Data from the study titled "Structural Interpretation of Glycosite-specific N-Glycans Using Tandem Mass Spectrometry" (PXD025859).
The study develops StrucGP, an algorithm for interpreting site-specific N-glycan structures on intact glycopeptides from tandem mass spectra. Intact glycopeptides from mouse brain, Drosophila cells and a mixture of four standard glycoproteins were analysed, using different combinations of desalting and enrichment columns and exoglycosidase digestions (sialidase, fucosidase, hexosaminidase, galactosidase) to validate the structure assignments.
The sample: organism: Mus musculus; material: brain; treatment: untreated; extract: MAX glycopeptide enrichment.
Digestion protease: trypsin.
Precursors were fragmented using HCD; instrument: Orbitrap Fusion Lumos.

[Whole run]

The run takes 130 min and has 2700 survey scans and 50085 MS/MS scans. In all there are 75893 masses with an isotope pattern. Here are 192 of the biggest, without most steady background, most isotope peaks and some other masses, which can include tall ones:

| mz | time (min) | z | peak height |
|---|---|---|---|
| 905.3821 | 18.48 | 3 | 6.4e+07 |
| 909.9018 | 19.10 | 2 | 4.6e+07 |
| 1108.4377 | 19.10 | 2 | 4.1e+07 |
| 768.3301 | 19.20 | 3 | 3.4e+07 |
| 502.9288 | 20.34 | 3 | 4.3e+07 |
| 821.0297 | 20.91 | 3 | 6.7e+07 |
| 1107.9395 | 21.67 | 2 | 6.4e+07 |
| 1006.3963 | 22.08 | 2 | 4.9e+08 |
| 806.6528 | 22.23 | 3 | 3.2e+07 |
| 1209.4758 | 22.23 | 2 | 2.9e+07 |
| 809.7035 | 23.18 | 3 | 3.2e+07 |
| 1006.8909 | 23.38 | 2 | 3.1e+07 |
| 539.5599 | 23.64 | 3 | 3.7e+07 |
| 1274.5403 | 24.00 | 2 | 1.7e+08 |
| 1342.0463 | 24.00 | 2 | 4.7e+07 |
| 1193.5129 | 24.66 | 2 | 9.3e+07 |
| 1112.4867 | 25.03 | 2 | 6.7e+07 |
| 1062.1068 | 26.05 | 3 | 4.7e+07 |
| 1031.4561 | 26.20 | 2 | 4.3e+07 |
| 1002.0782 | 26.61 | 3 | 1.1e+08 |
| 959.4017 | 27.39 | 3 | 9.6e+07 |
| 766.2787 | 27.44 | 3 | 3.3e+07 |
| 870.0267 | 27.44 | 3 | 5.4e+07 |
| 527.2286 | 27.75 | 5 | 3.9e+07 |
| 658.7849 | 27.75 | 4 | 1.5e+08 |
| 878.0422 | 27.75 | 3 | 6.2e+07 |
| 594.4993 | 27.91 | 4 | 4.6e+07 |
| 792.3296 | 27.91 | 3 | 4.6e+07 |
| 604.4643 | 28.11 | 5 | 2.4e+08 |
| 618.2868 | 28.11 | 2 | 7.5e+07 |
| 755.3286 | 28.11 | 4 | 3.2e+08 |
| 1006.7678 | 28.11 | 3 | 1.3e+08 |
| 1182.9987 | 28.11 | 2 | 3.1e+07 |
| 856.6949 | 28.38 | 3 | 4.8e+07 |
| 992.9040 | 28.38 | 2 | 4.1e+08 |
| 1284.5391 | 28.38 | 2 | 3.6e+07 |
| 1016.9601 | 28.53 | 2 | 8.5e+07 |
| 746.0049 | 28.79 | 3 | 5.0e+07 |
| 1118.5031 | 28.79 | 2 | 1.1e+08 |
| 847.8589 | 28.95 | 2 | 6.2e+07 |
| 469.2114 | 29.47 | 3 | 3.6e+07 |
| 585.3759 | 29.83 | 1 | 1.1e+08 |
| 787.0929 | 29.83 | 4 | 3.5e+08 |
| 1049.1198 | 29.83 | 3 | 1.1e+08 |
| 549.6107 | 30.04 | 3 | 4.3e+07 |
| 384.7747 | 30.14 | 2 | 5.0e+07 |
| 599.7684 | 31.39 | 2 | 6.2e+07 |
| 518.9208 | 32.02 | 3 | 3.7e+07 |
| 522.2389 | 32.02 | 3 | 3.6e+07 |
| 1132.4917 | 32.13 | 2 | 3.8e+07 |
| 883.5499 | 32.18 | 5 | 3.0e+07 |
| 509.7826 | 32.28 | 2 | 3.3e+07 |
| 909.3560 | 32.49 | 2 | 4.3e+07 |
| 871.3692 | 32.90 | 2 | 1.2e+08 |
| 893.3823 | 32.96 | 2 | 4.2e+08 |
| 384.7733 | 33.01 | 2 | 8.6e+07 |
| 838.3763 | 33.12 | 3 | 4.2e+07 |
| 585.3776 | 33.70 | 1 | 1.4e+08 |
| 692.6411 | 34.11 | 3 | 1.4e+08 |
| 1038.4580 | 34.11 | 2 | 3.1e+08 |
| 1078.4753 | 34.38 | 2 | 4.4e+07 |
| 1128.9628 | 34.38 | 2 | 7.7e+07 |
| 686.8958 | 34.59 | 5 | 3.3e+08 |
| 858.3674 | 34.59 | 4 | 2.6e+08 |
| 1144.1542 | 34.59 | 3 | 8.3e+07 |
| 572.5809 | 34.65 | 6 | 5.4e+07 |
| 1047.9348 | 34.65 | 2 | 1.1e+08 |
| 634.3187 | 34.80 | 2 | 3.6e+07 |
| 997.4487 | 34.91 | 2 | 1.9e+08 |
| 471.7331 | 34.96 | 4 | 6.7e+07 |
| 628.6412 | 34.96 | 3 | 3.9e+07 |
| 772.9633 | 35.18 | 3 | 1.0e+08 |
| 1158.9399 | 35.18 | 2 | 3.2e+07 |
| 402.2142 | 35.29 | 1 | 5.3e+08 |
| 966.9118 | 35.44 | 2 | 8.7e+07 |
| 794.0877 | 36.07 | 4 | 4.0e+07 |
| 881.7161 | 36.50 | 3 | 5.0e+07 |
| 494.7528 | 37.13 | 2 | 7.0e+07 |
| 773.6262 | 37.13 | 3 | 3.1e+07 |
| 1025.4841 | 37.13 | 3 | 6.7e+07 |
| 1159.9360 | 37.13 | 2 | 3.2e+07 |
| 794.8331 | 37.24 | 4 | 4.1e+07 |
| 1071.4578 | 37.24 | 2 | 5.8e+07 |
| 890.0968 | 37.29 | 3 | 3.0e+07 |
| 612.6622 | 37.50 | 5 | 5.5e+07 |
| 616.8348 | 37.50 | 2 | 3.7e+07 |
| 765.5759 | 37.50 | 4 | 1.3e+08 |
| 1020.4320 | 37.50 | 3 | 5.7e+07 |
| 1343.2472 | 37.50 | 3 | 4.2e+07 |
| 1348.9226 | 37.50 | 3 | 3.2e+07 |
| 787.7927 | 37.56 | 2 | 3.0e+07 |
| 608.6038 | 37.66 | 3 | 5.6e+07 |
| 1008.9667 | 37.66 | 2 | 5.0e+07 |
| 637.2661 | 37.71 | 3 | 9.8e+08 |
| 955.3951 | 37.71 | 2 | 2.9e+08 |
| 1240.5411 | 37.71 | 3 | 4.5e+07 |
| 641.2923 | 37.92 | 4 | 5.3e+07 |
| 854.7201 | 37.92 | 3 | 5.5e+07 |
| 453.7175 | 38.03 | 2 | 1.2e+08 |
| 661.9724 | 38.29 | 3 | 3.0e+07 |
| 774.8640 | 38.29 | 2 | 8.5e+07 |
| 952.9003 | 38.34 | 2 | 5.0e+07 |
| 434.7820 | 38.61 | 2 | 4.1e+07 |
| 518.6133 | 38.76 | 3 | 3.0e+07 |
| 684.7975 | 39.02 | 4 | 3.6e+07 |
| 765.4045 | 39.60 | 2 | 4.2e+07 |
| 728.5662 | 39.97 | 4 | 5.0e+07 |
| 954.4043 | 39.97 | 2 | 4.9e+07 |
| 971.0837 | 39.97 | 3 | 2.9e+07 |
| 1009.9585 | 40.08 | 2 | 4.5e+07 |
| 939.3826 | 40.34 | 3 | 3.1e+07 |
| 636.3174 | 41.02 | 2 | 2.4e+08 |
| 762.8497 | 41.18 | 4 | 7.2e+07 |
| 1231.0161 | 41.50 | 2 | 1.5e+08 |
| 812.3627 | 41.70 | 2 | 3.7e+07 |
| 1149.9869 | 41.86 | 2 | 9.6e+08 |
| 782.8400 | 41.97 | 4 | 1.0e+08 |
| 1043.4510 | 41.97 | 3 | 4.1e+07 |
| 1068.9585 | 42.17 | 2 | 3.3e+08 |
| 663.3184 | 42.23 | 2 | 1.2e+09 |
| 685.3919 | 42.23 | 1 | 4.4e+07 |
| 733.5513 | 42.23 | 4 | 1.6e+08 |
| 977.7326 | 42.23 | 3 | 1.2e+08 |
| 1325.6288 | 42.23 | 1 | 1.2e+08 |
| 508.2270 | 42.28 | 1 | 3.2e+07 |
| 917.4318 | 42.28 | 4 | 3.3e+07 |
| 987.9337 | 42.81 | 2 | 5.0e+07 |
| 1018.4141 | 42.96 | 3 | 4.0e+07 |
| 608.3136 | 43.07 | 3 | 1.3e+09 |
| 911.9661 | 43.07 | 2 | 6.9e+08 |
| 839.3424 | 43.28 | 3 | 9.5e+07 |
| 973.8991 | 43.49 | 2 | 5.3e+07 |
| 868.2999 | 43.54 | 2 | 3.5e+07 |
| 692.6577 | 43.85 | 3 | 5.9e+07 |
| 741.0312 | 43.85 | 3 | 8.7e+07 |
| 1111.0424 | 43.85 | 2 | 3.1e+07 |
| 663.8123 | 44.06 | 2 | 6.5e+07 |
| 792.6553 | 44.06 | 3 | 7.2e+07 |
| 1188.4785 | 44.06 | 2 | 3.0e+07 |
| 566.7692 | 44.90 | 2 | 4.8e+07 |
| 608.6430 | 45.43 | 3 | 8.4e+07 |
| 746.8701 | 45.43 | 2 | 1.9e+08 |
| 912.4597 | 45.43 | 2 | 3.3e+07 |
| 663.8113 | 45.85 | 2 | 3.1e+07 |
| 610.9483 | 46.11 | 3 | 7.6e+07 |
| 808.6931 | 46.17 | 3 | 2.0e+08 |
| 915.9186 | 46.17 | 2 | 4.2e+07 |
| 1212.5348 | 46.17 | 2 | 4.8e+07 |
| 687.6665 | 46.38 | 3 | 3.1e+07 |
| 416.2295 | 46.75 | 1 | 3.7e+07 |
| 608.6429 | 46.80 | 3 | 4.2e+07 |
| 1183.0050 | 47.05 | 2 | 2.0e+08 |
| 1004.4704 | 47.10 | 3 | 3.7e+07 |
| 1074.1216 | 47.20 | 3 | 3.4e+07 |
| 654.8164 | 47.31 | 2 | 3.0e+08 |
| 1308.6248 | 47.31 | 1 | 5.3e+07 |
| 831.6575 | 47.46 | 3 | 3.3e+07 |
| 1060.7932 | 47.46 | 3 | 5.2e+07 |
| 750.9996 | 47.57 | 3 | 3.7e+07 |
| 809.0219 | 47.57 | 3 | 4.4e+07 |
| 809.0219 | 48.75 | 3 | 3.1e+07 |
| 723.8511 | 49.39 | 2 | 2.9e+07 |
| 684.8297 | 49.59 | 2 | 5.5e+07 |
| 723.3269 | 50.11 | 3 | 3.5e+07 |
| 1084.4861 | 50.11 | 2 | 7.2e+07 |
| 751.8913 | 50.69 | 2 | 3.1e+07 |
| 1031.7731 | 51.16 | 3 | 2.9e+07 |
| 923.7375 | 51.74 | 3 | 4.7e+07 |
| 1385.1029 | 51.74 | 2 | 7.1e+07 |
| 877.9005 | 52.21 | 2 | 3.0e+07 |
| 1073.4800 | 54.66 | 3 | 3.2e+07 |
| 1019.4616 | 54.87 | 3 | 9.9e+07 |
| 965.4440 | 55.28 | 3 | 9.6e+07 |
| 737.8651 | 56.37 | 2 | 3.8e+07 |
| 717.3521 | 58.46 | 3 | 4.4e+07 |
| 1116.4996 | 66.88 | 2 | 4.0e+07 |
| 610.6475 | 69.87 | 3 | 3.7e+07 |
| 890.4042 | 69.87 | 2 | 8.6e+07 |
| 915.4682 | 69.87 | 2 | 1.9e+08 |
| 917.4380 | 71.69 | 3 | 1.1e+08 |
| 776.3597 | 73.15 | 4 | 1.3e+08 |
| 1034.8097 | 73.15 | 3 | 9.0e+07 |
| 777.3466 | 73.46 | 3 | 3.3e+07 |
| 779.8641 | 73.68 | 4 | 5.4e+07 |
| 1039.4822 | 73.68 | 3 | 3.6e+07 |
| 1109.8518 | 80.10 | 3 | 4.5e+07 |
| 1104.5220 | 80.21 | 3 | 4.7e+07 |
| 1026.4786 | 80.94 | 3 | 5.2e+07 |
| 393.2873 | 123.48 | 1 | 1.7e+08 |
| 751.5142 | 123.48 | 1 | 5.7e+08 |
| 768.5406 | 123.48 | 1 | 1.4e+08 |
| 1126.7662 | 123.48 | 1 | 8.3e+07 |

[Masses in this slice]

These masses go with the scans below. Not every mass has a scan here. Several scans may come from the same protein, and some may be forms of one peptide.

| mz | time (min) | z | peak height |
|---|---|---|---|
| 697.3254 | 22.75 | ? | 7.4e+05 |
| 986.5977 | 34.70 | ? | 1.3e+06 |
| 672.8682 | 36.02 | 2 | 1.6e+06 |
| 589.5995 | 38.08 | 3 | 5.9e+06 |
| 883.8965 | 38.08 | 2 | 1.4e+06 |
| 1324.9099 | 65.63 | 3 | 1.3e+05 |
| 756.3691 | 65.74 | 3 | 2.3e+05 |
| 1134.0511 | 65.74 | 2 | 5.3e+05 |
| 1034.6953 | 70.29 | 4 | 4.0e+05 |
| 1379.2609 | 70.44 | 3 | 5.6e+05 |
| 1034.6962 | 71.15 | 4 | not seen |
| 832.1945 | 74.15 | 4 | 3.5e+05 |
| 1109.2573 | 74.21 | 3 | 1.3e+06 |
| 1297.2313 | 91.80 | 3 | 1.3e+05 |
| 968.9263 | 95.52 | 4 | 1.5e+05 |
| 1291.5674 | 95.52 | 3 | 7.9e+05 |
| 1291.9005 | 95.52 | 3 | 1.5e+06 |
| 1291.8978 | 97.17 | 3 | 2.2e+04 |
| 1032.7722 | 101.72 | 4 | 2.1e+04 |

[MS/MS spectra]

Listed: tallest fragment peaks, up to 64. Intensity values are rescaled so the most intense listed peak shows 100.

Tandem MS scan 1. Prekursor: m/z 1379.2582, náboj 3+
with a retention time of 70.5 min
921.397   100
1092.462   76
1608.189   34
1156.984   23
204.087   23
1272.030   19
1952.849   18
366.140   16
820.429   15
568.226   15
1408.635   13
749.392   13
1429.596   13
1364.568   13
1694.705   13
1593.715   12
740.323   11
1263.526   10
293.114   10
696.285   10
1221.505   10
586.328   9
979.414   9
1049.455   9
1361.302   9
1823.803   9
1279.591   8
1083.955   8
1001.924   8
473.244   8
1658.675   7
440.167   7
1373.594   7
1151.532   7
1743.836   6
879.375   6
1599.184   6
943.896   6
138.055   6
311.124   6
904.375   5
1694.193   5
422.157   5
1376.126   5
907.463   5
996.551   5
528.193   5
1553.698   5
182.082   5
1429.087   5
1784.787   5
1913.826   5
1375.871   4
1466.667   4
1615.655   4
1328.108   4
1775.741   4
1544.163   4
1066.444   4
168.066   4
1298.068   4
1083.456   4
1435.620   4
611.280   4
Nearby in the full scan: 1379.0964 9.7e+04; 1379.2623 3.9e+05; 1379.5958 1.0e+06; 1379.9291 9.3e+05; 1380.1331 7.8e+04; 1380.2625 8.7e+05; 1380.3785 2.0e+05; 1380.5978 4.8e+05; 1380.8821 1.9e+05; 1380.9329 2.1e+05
Candidates:
- LMEVLYASDEQEGQTEEPEAEEQAHDQQPQQQEEY - 99%
Source protein: Microtubule-associated protein RP/EB family member 2 (Mapre2, Q8R001)
Ion assignments: 921.397 y7, 1092.462 y18^2, 1608.189 b28^2, 1156.984 y19^2, 1272.030 y21^2, 1952.849 b17, 820.429 b7, 568.226 y4, 1408.635 b12, 749.392 b6, 1429.596 y11, 1364.568 y23^2, 1694.705 y29^2+i, 1593.715 b14, 740.323 PQQQEE internal, 1263.526 y21-NH3^2, 293.114 y2-H2O, 696.285 y5, 1221.505 y20^2, 586.328 b5, 979.414 y16^2, 1049.455 y8, 1823.803 b16, 1279.591 b11, 1083.955 y18-NH3^2, 473.244 b4, 1658.675 y28^2, 440.167 y3, 1373.594 parent-NH3^3, 1151.532 b10, 879.375 y14^2, 1599.184 b28-H2O^2, 943.896 y15^2, 311.124 y2, 904.375 y7-NH3, 1694.193 y29^2, 422.157 y3-H2O, 907.463 b8, 182.082 y1, 1429.087 y24^2, 1784.787 b31^2, 1544.163 b27^2, 1083.456 y18-H2O^2, 611.280 PQQQE internal

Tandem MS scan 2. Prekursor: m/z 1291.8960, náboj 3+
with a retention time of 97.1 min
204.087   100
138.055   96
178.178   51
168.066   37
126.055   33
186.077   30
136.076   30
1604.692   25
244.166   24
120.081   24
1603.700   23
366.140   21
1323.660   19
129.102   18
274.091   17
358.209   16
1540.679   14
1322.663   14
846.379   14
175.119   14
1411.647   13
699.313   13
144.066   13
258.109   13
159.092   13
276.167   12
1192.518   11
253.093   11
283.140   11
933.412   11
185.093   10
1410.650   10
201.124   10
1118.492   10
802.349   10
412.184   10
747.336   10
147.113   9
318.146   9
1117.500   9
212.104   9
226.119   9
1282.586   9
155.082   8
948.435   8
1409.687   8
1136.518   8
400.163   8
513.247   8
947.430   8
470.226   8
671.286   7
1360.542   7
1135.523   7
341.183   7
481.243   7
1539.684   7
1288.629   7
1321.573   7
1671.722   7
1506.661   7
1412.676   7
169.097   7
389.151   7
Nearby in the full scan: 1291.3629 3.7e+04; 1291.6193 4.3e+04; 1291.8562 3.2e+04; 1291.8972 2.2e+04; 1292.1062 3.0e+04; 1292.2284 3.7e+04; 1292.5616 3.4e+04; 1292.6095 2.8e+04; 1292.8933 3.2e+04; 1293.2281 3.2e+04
Candidates: unassigned

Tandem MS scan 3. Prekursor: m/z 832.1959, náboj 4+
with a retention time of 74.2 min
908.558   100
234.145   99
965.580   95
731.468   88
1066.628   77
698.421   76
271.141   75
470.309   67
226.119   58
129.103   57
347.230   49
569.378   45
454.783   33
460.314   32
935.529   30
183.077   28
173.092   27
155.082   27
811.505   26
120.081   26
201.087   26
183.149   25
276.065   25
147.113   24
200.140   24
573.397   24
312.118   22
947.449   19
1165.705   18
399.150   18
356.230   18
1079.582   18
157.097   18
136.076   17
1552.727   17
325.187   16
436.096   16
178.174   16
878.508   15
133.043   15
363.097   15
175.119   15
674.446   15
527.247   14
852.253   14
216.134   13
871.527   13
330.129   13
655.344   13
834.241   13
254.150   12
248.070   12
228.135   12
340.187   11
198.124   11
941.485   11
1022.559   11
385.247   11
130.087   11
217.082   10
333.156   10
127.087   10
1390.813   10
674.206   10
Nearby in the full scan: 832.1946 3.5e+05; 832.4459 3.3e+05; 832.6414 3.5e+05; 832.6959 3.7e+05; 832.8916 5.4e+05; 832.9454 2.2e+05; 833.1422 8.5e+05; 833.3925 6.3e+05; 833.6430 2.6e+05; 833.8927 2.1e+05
Candidates:
- GVNIGGAGSYIYEKPQTEAPQVTGPIEVPVVR - 90%
Source protein: Cysteine-rich protein 2 (Crip2, Q9DCT8)
Ion assignments: 908.558 y8, 965.580 y9, 1066.628 y10, 698.421 y6, 271.141 b3, 470.309 y4, 226.119 PQ internal, 129.103 a2, 569.378 y5, 454.783 y8^2, 155.082 GP internal, 811.505 y7, 200.140 NI-CO internal, 1165.705 y11, 356.230 y3-NH3, 157.097 b2, 136.076 imm Y, 325.187 PQV internal, 175.119 y1, 527.247 PQTEA internal, 228.135 NI internal, 340.187 PIE internal, 198.124 PQ-CO internal, 127.087 GP-CO internal, 1390.813 y13
Probably mixed in: EAESC(cam)DC(cam)LQGFQLTHSLGGGTGSGM(ox)GTLLISK (4+, m/z 832.64): 147.113 y1, 201.087 b2, 234.145 y2, 330.129 b3, 347.230 y3, 460.314 y4, 573.397 y5, 674.446 y6, 731.468 y7, 852.253 b7, 878.508 y8, 935.529 y9, 1022.559 y10, 1079.582 y11

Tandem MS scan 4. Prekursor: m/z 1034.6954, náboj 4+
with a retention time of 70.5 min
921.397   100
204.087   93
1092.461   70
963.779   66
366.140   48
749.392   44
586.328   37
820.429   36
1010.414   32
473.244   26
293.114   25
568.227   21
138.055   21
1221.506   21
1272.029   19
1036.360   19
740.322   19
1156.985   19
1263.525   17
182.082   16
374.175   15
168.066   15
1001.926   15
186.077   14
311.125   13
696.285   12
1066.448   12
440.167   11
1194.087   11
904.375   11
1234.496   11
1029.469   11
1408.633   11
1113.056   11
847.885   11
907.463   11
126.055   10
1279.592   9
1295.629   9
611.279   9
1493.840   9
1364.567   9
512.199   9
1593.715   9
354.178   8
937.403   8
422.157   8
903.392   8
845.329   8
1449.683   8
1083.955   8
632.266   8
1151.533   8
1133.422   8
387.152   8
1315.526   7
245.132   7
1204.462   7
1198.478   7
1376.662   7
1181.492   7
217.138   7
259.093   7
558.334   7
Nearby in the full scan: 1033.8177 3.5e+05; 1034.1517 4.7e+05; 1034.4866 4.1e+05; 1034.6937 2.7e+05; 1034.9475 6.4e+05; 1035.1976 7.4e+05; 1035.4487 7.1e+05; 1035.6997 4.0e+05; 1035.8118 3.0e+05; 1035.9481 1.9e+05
The same neutral mass as scan 1, in a different charge state and at about the same time. Recurring here: scan 1's y4, y5, y7, y18^2, y19^2, y20^2, y21^2 and y23^2.
Candidates:
- LMEVLYASDEQEGQTEEPEAEEQAHDQQPQQQEEY - 99%
Source protein: Microtubule-associated protein RP/EB family member 2 (Mapre2, Q8R001)
Ion assignments: 921.397 y7, 1092.461 y18^2, 749.392 b6, 586.328 b5, 820.429 b7, 473.244 b4, 293.114 y2-H2O, 568.227 y4, 1221.506 y20^2, 1272.029 y21^2, 740.322 PQQQEE internal, 1156.985 y19^2, 1263.525 y21-NH3^2, 182.082 y1, 374.175 b3, 311.125 y2, 696.285 y5, 440.167 y3, 904.375 y7-NH3, 1408.633 b12, 907.463 b8, 1279.592 b11, 611.279 PQQQE internal, 1364.567 y23^2, 1593.715 b14, 354.178 QQP internal, 422.157 y3-H2O, 903.392 y7-H2O, 1083.955 y18-NH3^2, 1151.533 b10, 387.152 EQE internal, 245.132 b2, 217.138 a2, 259.093 EE internal, 558.334 a5

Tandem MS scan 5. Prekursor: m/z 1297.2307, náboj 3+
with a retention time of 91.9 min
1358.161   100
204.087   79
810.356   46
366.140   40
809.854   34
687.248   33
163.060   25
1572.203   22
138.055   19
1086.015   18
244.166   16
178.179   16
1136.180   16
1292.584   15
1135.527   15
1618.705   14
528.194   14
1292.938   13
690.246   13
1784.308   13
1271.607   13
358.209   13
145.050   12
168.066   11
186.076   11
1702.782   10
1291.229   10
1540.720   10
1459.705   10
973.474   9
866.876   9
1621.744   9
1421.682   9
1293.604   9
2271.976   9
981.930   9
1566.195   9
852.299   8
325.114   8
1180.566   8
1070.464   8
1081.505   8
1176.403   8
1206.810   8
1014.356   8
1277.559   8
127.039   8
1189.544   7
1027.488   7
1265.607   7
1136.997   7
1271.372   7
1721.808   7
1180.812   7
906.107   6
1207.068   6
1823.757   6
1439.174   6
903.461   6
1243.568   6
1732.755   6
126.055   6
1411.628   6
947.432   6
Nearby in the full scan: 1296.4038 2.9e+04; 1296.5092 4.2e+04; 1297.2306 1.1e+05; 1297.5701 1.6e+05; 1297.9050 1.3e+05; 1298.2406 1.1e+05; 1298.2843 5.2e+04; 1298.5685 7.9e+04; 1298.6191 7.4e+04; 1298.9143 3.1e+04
Candidates:
- HDFIGEFTSTFQ(deam)EMQEGTANPGQEM(ox)QWDC(cam)INPK - 55%
- HDFIGEFTSTFQEMQEGTANPGQEM(ox)QWDC(cam)INPK isolated at M+1 - 15%
Source protein: Copine-6 (Cpne6, Q9Z140), if the peptide is right
Ion assignments for the leading candidate: 810.356 y13^2+i, 809.854 y13^2, 244.166 y2, 1135.527 b10, 1618.705 y13, 358.209 y3, 1291.229 parent-H2O^3, 866.876 y14^2, 2271.976 b20, 1070.464 b19-H2O^2, 1277.559 b23^2, 1823.757 b31^2, 1732.755 y14, 1411.628 b12, 947.432 b8

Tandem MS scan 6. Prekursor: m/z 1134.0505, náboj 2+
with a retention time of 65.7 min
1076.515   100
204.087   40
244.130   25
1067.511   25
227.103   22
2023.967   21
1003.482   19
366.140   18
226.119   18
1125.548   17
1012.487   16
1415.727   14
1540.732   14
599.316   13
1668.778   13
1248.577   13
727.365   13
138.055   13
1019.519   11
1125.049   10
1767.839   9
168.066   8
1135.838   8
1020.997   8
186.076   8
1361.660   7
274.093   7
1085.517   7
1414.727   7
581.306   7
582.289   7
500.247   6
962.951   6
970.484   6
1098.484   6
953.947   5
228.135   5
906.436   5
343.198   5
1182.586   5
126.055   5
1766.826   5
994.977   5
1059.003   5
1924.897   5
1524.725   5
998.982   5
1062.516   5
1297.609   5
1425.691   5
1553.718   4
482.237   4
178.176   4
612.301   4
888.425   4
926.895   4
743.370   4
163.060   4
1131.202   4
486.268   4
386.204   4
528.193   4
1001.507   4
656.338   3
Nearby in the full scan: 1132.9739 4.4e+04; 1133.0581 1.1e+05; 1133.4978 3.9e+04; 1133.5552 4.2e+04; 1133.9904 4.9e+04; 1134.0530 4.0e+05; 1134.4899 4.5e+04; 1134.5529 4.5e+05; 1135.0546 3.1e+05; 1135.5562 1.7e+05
Candidates:
- GVNTGAVGSYIYDKDPEGTVQP - 99%
Source protein: Cysteine-rich protein 2 (Crip2, Q9DCT8)
Ion assignments: 1076.515 b21^2, 244.130 y2, 1067.511 y10-H2O, 227.103 y2-NH3, 2023.967 b20, 1003.482 b20-H2O^2, 226.119 y2-H2O, 1125.548 parent-H2O^2+i, 1012.487 b20^2, 1540.732 b15, 599.316 b7, 1668.778 y15, 1248.577 y11, 727.365 y7, 1019.519 b11, 1125.049 parent-H2O^2, 1767.839 y16, 1361.660 y12, 1085.517 y10, 581.306 b7-H2O, 582.289 b7-NH3, 500.247 b6, 962.951 b19^2, 970.484 y9, 953.947 b19-H2O^2, 228.135 VQ internal, 906.436 b10, 343.198 y3, 1182.586 b12, 1766.826 b17, 1924.897 b19, 1524.725 y13, 998.982 y19^2, 1297.609 b13, 482.237 b6-H2O, 612.301 y6-H2O, 888.425 b10-H2O, 743.370 b9, 386.204 GTVQ internal, 1001.507 b11-H2O, 656.338 b8

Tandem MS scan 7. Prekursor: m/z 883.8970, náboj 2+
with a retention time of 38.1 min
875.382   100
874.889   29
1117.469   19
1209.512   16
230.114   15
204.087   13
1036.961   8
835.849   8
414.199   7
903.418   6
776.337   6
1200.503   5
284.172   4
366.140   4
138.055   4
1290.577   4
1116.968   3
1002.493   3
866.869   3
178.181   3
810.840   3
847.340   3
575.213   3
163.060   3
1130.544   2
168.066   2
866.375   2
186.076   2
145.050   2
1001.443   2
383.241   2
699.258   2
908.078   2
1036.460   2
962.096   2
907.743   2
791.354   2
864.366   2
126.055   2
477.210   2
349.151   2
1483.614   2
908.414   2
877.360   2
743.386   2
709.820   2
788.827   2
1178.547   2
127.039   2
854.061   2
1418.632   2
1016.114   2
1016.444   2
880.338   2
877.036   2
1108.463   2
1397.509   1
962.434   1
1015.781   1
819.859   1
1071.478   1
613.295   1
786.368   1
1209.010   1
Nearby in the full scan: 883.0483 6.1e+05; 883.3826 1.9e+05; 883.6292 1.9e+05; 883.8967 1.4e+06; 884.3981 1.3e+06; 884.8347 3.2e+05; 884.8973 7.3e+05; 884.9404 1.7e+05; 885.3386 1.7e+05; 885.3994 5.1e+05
Candidates:
- QGYQC(cam)QVC(cam)TC(cam)VVHK - 99%
Source protein: Protein kinase C epsilon type (Prkce, P16054) (or a close relative)
Ion assignments: 875.382 parent-NH3^2, 874.889 parent-H2O^2, 903.418 y7, 284.172 y2, 1290.577 y10, 1002.493 y8, 810.840 b13^2, 847.340 b7-NH3, 1130.544 y9, 383.241 y3, 791.354 y12^2, 864.366 b7, 477.210 b4, 349.151 b3, 1483.614 b12, 743.386 y6, 709.820 y11^2, 1418.632 y11, 819.859 y13^2

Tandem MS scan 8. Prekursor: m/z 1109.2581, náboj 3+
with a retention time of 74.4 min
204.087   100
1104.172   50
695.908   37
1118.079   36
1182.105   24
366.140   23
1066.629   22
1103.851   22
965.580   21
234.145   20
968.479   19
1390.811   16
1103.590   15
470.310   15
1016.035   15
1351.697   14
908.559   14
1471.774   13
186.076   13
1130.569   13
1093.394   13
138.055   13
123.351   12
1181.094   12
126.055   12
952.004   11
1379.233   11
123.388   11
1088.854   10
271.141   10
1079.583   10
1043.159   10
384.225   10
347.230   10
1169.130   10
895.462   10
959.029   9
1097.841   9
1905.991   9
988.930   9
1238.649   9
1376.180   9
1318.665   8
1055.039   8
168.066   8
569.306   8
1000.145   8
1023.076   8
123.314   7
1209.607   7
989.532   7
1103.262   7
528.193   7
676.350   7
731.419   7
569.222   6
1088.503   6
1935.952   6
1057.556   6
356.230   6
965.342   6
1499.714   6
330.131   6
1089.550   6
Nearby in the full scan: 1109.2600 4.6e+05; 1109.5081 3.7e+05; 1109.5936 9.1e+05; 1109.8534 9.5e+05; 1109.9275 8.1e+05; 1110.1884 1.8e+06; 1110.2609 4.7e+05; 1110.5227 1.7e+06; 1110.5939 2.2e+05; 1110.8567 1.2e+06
The same neutral mass as scan 3, at another charge and at about the same time. Recurring here: scan 3's b3, y4, y8, y9, y10 and y13.
Candidates:
- GVNIGGAGSYIYEKPQTEAPQVTGPIEVPVVR - 90%
Source protein: Cysteine-rich protein 2 (Crip2, Q9DCT8)
Ion assignments: 695.908 y13^2, 1066.629 y10, 965.580 y9, 968.479 b19^2, 1390.811 y13, 1103.590 parent-NH3^3, 470.310 y4, 908.559 y8, 1471.774 y28^2, 1130.569 b22^2, 1181.094 b23^2, 1379.233 y25^2, 271.141 b3, 384.225 b4, 1169.130 y21^2, 959.029 y18^2, 569.306 b7, 1023.076 y19^2, 1209.607 b24^2, 1103.262 parent-H2O^3, 1935.952 b19, 356.230 y3-NH3
Probably mixed in: EAESC(cam)DC(cam)LQGFQLTHSLGGGTGSGM(ox)GTLLISK (3+, m/z 1109.85): 234.145 y2, 330.131 b3, 347.230 y3, 965.342 b8, 1079.583 y11, 1093.394 b9, 1351.697 y15

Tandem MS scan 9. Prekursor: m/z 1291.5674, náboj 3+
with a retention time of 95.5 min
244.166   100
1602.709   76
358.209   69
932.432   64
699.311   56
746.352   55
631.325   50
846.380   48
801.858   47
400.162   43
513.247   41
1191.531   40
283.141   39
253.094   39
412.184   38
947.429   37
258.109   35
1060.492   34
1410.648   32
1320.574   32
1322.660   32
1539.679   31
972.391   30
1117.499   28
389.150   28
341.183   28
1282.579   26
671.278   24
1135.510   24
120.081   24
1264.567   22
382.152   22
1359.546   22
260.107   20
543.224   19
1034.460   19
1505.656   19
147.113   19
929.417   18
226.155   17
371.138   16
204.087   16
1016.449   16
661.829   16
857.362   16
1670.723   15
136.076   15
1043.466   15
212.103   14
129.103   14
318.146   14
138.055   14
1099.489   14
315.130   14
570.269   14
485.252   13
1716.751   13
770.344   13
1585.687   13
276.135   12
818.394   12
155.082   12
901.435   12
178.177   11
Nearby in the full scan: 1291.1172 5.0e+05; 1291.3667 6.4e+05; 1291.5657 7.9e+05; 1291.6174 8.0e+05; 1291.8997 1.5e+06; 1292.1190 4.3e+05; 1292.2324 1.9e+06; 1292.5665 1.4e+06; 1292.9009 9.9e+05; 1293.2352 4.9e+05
Candidates:
- HDFIGEFTSTFQEMQEGTANPGQEMQWDC(cam)INPK - 99%
Source protein: Copine-6 (Cpne6, Q9Z140)
Ion assignments: 244.166 y2, 1602.709 y13, 358.209 y3, 932.432 y7, 699.311 b6, 746.352 y6, 631.325 y5, 846.380 b7, 801.858 y13^2, 400.162 b3, 513.247 b4, 1191.531 y9, 283.141 ANP internal, 253.094 b2, 412.184 PGQE internal, 947.429 b8, 258.109 QE internal, 1060.492 y8, 1410.648 b12, 1320.574 y10, 1539.679 b13, 1117.499 b10-H2O, 389.150 QEM internal, 341.183 y3-NH3, 1282.579 b11, 1135.510 b10, 120.081 imm F, 1264.567 b11-H2O, 382.152 b3-H2O, 260.107 MQ internal, 543.224 PGQEM internal, 1034.460 b9, 1505.656 y12, 147.113 y1, 929.417 b8-H2O, 226.155 y2-H2O, 371.138 QEM-H2O internal, 1016.449 b9-H2O, 1670.723 b14, 212.103 NP internal, 129.103 y1-H2O, 315.130 QEG internal, 570.269 b5, 485.252 a4, 1716.751 y14, 770.344 b13^2, 1585.687 y13-NH3, 276.135 FQ internal, 155.082 PG internal

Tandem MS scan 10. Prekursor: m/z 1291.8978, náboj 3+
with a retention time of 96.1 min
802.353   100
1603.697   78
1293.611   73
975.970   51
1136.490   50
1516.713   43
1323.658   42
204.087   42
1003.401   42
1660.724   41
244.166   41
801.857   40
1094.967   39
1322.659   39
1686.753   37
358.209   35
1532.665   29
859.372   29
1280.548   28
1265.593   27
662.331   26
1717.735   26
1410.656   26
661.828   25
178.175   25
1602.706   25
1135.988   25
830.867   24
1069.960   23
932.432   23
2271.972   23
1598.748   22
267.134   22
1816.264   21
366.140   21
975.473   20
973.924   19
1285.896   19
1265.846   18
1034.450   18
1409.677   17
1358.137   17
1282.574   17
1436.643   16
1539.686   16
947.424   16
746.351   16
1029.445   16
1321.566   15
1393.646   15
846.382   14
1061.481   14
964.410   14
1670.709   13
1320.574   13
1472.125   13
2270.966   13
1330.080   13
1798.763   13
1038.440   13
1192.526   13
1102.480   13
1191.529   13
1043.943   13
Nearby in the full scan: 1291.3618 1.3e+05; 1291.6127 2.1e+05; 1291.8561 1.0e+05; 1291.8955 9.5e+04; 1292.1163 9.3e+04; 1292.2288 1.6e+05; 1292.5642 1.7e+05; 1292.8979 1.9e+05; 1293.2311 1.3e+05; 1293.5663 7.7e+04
Relative to scan 9, this peptide measures about 0.99 Da heavier. Shared peaks include scan 9's b11, b12, b13, b14, y2, y3, y6 and y7. Moved by the same mass, divided by the ion's charge: scan 9's y8 to 1061.481, y9 to 1192.526, y10 to 1321.566, y13 to 1603.697, y13^2 to 802.353.
Candidates:
- HDFIGEFTSTFQEMQEGTANPGQEMQ(deam)WDC(cam)INPK - 55%
- HDFIGEFTSTFQEMQEGTANPGQ(deam)EMQWDC(cam)INPK - 20%
- HDFIGEFTSTFQEMQEGTAN(deam)PGQEMQWDC(cam)INPK - 15%
- HDFIGEFTSTFQEMQEGTANPGQEMQWDC(cam)INPK isolated at M+1 - 5%
Source protein: Copine-6 (Cpne6, Q9Z140)
Ion assignments for the leading candidate: 802.353 y13^2, 1603.697 y13, 1136.490 b20^2+i, 244.166 y2, 358.209 y3, 859.372 y14^2, 1717.735 y14, 1410.656 b12, 1135.988 b20^2, 1069.960 b19-H2O^2, 932.432 y7, 2271.972 b20+i, 973.924 y17^2, 1285.896 parent-H2O^3, 1034.450 b9, 1282.574 b11, 1539.686 b13, 947.424 b8, 746.351 y6, 1029.445 y18-H2O^2, 1321.566 y10, 846.382 b7, 1061.481 y8, 964.410 b16^2, 1670.709 b14, 2270.966 b20, 1798.763 b15, 1038.440 y18^2, 1192.526 y9, 1102.480 y19^2

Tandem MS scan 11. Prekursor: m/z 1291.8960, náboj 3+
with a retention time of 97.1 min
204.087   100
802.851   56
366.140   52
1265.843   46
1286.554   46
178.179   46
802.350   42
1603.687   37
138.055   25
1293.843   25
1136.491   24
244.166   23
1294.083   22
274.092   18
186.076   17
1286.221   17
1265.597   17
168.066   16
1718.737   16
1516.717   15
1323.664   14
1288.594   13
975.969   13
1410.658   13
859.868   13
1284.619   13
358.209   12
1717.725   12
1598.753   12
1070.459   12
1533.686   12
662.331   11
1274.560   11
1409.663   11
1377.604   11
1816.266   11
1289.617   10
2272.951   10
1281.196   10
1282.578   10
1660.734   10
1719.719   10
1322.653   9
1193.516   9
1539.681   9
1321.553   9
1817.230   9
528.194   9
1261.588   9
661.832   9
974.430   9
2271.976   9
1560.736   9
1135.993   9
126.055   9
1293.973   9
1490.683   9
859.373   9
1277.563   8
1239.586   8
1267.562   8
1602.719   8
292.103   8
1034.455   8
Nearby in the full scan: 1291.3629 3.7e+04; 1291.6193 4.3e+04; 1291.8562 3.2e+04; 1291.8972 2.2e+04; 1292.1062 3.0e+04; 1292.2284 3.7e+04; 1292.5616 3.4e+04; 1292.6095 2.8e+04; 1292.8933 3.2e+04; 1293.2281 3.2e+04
Compared with scan 9, the neutral mass is about 0.99 Da heavier. Recurring here: scan 9's b9, b11, b12, b13, y2 and y3. Moved by the same mass, divided by the ion's charge: that scan's y10 to 1321.553, y13 to 1603.687, y13^2 to 802.350, y14 to 1717.725.
Candidates:
- HDFIGEFTSTFQEMQEGTANPGQEMQ(deam)WDC(cam)INPK - 60%
- HDFIGEFTSTFQEMQEGTANPGQ(deam)EMQWDC(cam)INPK - 10%
The fragments leave the site open.
Source protein: Copine-6 (Cpne6, Q9Z140), if the peptide is right
Ion assignments for the leading candidate: 802.851 y13^2+i, 1286.554 parent-NH3^3+i, 802.350 y13^2, 1603.687 y13, 244.166 y2, 1286.221 parent-NH3^3, 1718.737 y14+i, 1410.658 b12, 859.868 y14^2+i, 358.209 y3, 1717.725 y14, 1070.459 b19-NH3^2, 1282.578 b11, 1539.681 b13, 1321.553 y10, 1135.993 b20^2, 859.373 y14^2, 1034.455 b9

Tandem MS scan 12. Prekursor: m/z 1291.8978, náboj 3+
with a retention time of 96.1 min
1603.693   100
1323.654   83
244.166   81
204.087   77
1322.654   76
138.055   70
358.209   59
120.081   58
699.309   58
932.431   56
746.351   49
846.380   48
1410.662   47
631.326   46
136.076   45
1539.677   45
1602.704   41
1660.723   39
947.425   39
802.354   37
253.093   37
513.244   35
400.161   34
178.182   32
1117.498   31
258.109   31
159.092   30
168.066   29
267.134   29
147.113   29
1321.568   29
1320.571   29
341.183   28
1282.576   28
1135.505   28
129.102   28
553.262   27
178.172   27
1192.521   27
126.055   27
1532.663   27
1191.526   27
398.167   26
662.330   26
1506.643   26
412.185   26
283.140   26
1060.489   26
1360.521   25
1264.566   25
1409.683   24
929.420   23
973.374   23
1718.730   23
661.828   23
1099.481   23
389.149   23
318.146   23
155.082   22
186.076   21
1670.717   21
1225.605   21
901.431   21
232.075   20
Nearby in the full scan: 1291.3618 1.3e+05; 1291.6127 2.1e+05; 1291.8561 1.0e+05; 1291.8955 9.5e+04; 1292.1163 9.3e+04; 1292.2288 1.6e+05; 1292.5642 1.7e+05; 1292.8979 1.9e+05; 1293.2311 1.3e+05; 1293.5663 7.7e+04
Candidates:
- HDFIGEFTSTFQEMQEGTANPGQEMQWDC(cam)INPK isolated at M+1 - 45%
- HDFIGEFTSTFQEMQEGTANPGQ(deam)EMQWDC(cam)INPK - 35%
Deamidation and a 13C precursor both add about 1 Da.
Source protein: Copine-6 (Cpne6, Q9Z140)
Ion assignments for the leading candidate: 244.166 y2, 358.209 y3, 120.081 imm F, 699.309 b6, 932.431 y7, 746.351 y6, 846.380 b7, 631.326 y5, 1539.677 b13, 1602.704 y13, 947.425 b8, 253.093 b2, 513.244 b4, 400.161 b3, 1117.498 b10-H2O, 258.109 QE internal, 159.092 imm W, 147.113 y1, 1321.568 y10+i, 1320.571 y10, 341.183 y3-NH3, 1282.576 b11, 1135.505 b10, 129.102 y1-H2O, 1192.521 y9+i, 1191.526 y9, 412.185 PGQE internal, 283.140 ANP internal, 1060.489 y8, 1264.566 b11-H2O, 929.420 b8-H2O, 389.149 QEM internal, 155.082 PG internal, 1670.717 b14

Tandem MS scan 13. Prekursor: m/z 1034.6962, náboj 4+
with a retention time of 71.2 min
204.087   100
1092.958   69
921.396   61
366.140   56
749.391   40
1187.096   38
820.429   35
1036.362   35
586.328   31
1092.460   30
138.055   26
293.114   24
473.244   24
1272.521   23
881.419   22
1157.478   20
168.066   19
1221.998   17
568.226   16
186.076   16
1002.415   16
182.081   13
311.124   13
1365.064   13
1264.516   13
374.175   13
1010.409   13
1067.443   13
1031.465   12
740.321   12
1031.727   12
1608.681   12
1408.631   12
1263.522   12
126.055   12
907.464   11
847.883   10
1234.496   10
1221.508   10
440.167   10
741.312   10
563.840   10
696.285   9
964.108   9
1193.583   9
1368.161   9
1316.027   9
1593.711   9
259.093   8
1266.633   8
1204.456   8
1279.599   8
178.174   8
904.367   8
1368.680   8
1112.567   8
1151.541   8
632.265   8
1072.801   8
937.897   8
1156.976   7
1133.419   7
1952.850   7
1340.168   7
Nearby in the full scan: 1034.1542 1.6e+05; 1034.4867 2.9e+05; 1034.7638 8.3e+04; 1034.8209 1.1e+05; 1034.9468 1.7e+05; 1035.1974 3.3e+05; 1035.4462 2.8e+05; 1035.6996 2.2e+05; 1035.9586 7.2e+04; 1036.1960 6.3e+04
The same neutral mass as scan 1, in a different charge state. Recurring here: scan 1's y2, y3, y4, y5, y7, y18^2, y19^2 and y20^2.
Candidates:
- LMEVLYASDEQEGQTEEPEAEEQAHDQQPQQQEEY - 99%
Source protein: Microtubule-associated protein RP/EB family member 2 (Mapre2, Q8R001)
Ion assignments: 1092.958 y18^2+i, 921.396 y7, 749.391 b6, 820.429 b7, 586.328 b5, 1092.460 y18^2, 293.114 y2-H2O, 473.244 b4, 1157.478 y19^2+i, 568.226 y4, 182.081 y1, 311.124 y2, 374.175 b3, 740.321 PQQQEE internal, 1408.631 b12, 1263.522 y21-NH3^2, 907.464 b8, 1221.508 y20^2, 440.167 y3, 696.285 y5, 1593.711 b14, 1279.599 b11, 904.367 y7-NH3, 1151.541 b10, 1156.976 y19^2, 1952.850 b17

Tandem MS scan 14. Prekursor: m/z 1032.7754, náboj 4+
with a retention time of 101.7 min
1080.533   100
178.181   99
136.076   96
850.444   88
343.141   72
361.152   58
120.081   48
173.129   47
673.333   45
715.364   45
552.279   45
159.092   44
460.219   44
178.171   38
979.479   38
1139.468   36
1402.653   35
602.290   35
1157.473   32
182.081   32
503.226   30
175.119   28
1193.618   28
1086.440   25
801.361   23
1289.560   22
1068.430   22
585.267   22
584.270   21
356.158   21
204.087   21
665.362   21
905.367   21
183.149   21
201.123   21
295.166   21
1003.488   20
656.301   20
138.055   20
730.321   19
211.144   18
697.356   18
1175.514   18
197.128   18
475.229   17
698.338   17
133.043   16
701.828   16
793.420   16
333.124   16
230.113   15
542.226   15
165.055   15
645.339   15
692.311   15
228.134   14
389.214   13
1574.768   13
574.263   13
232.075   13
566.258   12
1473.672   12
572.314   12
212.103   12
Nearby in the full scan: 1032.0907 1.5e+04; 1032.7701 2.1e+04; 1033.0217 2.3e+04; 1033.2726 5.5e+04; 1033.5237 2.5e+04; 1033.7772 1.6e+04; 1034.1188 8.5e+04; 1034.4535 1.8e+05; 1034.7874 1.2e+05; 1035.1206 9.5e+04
Candidates:
- N(deam)GSITQIPILTM(ox)PNDDITHPIPDLTGYITEGQIYVDR - 80%
Source protein: V-type proton ATPase subunit B, brain isoform (Atp6v1b2, P62814) (or a close relative), if the peptide is right
Ion assignments: 1080.533 y9, 136.076 imm Y, 850.444 y7, 715.364 b7, 552.279 y4, 979.479 y8, 175.119 y1, 1193.618 y10, 584.270 b6-H2O, 665.362 y5, 697.356 b7-H2O, 698.338 b7-NH3, 793.420 y6, 389.214 y3, 572.314 PILTM(ox) internal

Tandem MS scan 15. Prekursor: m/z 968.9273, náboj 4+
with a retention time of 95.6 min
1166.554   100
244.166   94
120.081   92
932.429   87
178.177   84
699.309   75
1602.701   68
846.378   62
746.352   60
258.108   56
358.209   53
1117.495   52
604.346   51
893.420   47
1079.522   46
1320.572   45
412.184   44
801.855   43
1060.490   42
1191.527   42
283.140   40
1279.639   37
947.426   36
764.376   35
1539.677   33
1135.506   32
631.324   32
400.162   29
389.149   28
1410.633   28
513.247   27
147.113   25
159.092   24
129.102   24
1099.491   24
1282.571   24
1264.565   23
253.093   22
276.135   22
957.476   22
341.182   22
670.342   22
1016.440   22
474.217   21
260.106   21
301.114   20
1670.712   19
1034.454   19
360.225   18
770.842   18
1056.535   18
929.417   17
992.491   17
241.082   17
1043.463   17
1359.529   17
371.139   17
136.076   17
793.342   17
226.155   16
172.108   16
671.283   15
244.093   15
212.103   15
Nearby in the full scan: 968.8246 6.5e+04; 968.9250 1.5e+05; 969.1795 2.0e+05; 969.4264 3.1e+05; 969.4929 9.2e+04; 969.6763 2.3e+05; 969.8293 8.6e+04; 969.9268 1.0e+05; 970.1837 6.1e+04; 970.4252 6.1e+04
The same neutral mass as scan 9, at another charge and at about the same time. Recurring here: scan 9's y5, y6, y7, y8, y9, y10, y13 and y13^2.
Candidates:
- HDFIGEFTSTFQEMQEGTANPGQEMQWDC(cam)INPK - 99%
Source protein: Copine-6 (Cpne6, Q9Z140)
Ion assignments: 244.166 y2, 120.081 imm F, 932.429 y7, 699.309 b6, 1602.701 y13, 846.378 b7, 746.352 y6, 258.108 QE internal, 358.209 y3, 1117.495 b10-H2O, 1320.572 y10, 412.184 PGQE internal, 801.855 y13^2, 1060.490 y8, 1191.527 y9, 283.140 ANP internal, 947.426 b8, 1539.677 b13, 1135.506 b10, 631.324 y5, 400.162 b3, 389.149 QEM internal, 1410.633 b12, 513.247 b4, 147.113 y1, 159.092 imm W, 129.102 y1-H2O, 1282.571 b11, 1264.565 b11-H2O, 253.093 b2, 276.135 FQ internal, 341.182 y3-NH3, 1016.440 b9-H2O, 474.217 b8^2, 260.106 MQ internal, 1670.712 b14, 1034.454 b9, 929.417 b8-H2O, 371.139 QEM-H2O internal, 793.342 y13-NH3^2, 226.155 y2-H2O, 671.283 PGQEMQ internal, 212.103 NP internal
Probably mixed in: VAEQLEVGMVGVNEGLISSVEC(cam)PFGGVK (3+, m/z 968.83): 360.225 y4, 604.346 y6, 670.342 b6, 764.376 y7, 893.420 y8, 957.476 b9, 992.491 y9, 1056.535 b10, 1079.522 y10, 1166.554 y11, 1279.639 y12

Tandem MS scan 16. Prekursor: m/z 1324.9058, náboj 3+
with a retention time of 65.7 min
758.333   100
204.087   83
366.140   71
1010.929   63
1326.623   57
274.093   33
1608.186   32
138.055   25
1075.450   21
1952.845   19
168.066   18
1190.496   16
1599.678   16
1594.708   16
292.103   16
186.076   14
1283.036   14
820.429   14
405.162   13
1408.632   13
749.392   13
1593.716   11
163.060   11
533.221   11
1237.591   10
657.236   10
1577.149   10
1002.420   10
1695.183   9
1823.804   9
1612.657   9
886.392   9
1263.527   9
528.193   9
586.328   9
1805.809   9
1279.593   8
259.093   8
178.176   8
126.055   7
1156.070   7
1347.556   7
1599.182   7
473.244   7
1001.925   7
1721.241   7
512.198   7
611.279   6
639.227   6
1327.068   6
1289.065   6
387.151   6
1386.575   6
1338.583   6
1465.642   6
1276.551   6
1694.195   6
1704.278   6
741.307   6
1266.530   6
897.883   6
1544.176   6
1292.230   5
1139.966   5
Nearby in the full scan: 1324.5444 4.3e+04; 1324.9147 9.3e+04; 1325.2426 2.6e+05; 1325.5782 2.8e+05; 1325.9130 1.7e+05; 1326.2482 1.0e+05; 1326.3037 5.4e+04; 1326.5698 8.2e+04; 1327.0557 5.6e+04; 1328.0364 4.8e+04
Against scan 4, the neutral mass is about 163.06 Da lighter. Shared peaks include scan 4's b4, b5, b6, b7, b11, b12 and b14. Shifted by that mass, divided by the ion's charge: scan 4's y4 to 405.162 (y3 here), y5 to 533.221 (y4 here), y7 to 758.333 (y6 here), y18^2 to 1010.929 (y17^2 here), y19^2 to 1075.450 (y18^2 here).
Candidates:
- LMEVLYASDEQEGQTEEPEAEEQAHDQQPQQQEE - 99%
Source protein: Microtubule-associated protein RP/EB family member 2 (Mapre2, Q8R001)
Ion assignments: 758.333 y6, 1010.929 y17^2, 1608.186 b28^2, 1075.450 y18^2, 1952.845 b17, 1190.496 y20^2, 1599.678 b28-NH3^2, 1594.708 b14+i, 1283.036 y22^2, 820.429 b7, 405.162 y3, 1408.632 b12, 749.392 b6, 1593.716 b14, 533.221 y4, 1577.149 y27^2, 1002.420 y17-NH3^2, 1823.804 b16, 1612.657 y28^2, 886.392 y7, 586.328 b5, 1805.809 b16-H2O, 1279.593 b11, 259.093 y2-H2O, 1347.556 y23^2, 1599.182 b28-H2O^2, 473.244 b4, 1001.925 y17-H2O^2, 611.279 PQQQE internal, 387.151 y3-H2O, 1465.642 b13, 1694.195 y29^2, 741.307 y6-NH3, 1266.530 y10, 897.883 y15^2, 1139.966 y19^2

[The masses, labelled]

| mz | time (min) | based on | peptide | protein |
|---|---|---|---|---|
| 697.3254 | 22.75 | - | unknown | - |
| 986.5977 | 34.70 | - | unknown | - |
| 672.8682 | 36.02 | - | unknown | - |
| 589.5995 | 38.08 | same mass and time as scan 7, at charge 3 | QGYQC(cam)QVC(cam)TC(cam)VVHK | Prkce (or a close relative) |
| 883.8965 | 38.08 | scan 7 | QGYQC(cam)QVC(cam)TC(cam)VVHK | Prkce (or a close relative) |
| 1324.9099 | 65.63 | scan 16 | LMEVLYASDEQEGQTEEPEAEEQAHDQQPQQQEE | Mapre2 |
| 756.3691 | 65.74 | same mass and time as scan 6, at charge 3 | GVNTGAVGSYIYDKDPEGTVQP | Crip2 |
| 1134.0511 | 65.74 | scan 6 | GVNTGAVGSYIYDKDPEGTVQP | Crip2 |
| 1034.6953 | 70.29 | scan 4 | LMEVLYASDEQEGQTEEPEAEEQAHDQQPQQQEEY | Mapre2 |
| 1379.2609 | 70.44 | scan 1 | LMEVLYASDEQEGQTEEPEAEEQAHDQQPQQQEEY | Mapre2 |
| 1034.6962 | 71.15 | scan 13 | LMEVLYASDEQEGQTEEPEAEEQAHDQQPQQQEEY | Mapre2 |
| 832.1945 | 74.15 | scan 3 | GVNIGGAGSYIYEKPQTEAPQVTGPIEVPVVR | Crip2 |
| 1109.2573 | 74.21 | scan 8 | GVNIGGAGSYIYEKPQTEAPQVTGPIEVPVVR | Crip2 |
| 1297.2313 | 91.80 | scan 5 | HDFIGEFTSTFQ(deam)EMQEGTANPGQEM(ox)QWDC(cam)INPK (uncertain) | Cpne6, if the peptide is right |
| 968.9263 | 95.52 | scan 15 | HDFIGEFTSTFQEMQEGTANPGQEMQWDC(cam)INPK | Cpne6 |
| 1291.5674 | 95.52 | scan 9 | HDFIGEFTSTFQEMQEGTANPGQEMQWDC(cam)INPK | Cpne6 |
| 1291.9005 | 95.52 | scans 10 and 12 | HDFIGEFTSTFQEMQEGTANPGQEMQ(deam)WDC(cam)INPK (modification uncertain) | Cpne6 |
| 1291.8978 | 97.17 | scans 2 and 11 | HDFIGEFTSTFQEMQEGTANPGQEMQ(deam)WDC(cam)INPK (uncertain) | Cpne6, if the peptide is right |
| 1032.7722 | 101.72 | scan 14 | N(deam)GSITQIPILTM(ox)PNDDITHPIPDLTGYITEGQIYVDR (uncertain) | Atp6v1b2 (or a close relative), if the peptide is right |

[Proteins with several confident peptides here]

- Scans 1, 4, 13 and 16: 2 peptides of Microtubule-associated protein RP/EB family member 2 (Mapre2, Q8R001). These scans cover residues 292-326 of its 326 residues.
- Scans 3, 6 and 8: 2 peptides of Cysteine-rich protein 2 (Crip2, Q9DCT8). These scans cover residues 66-97 and 187-208 of its 208 residues.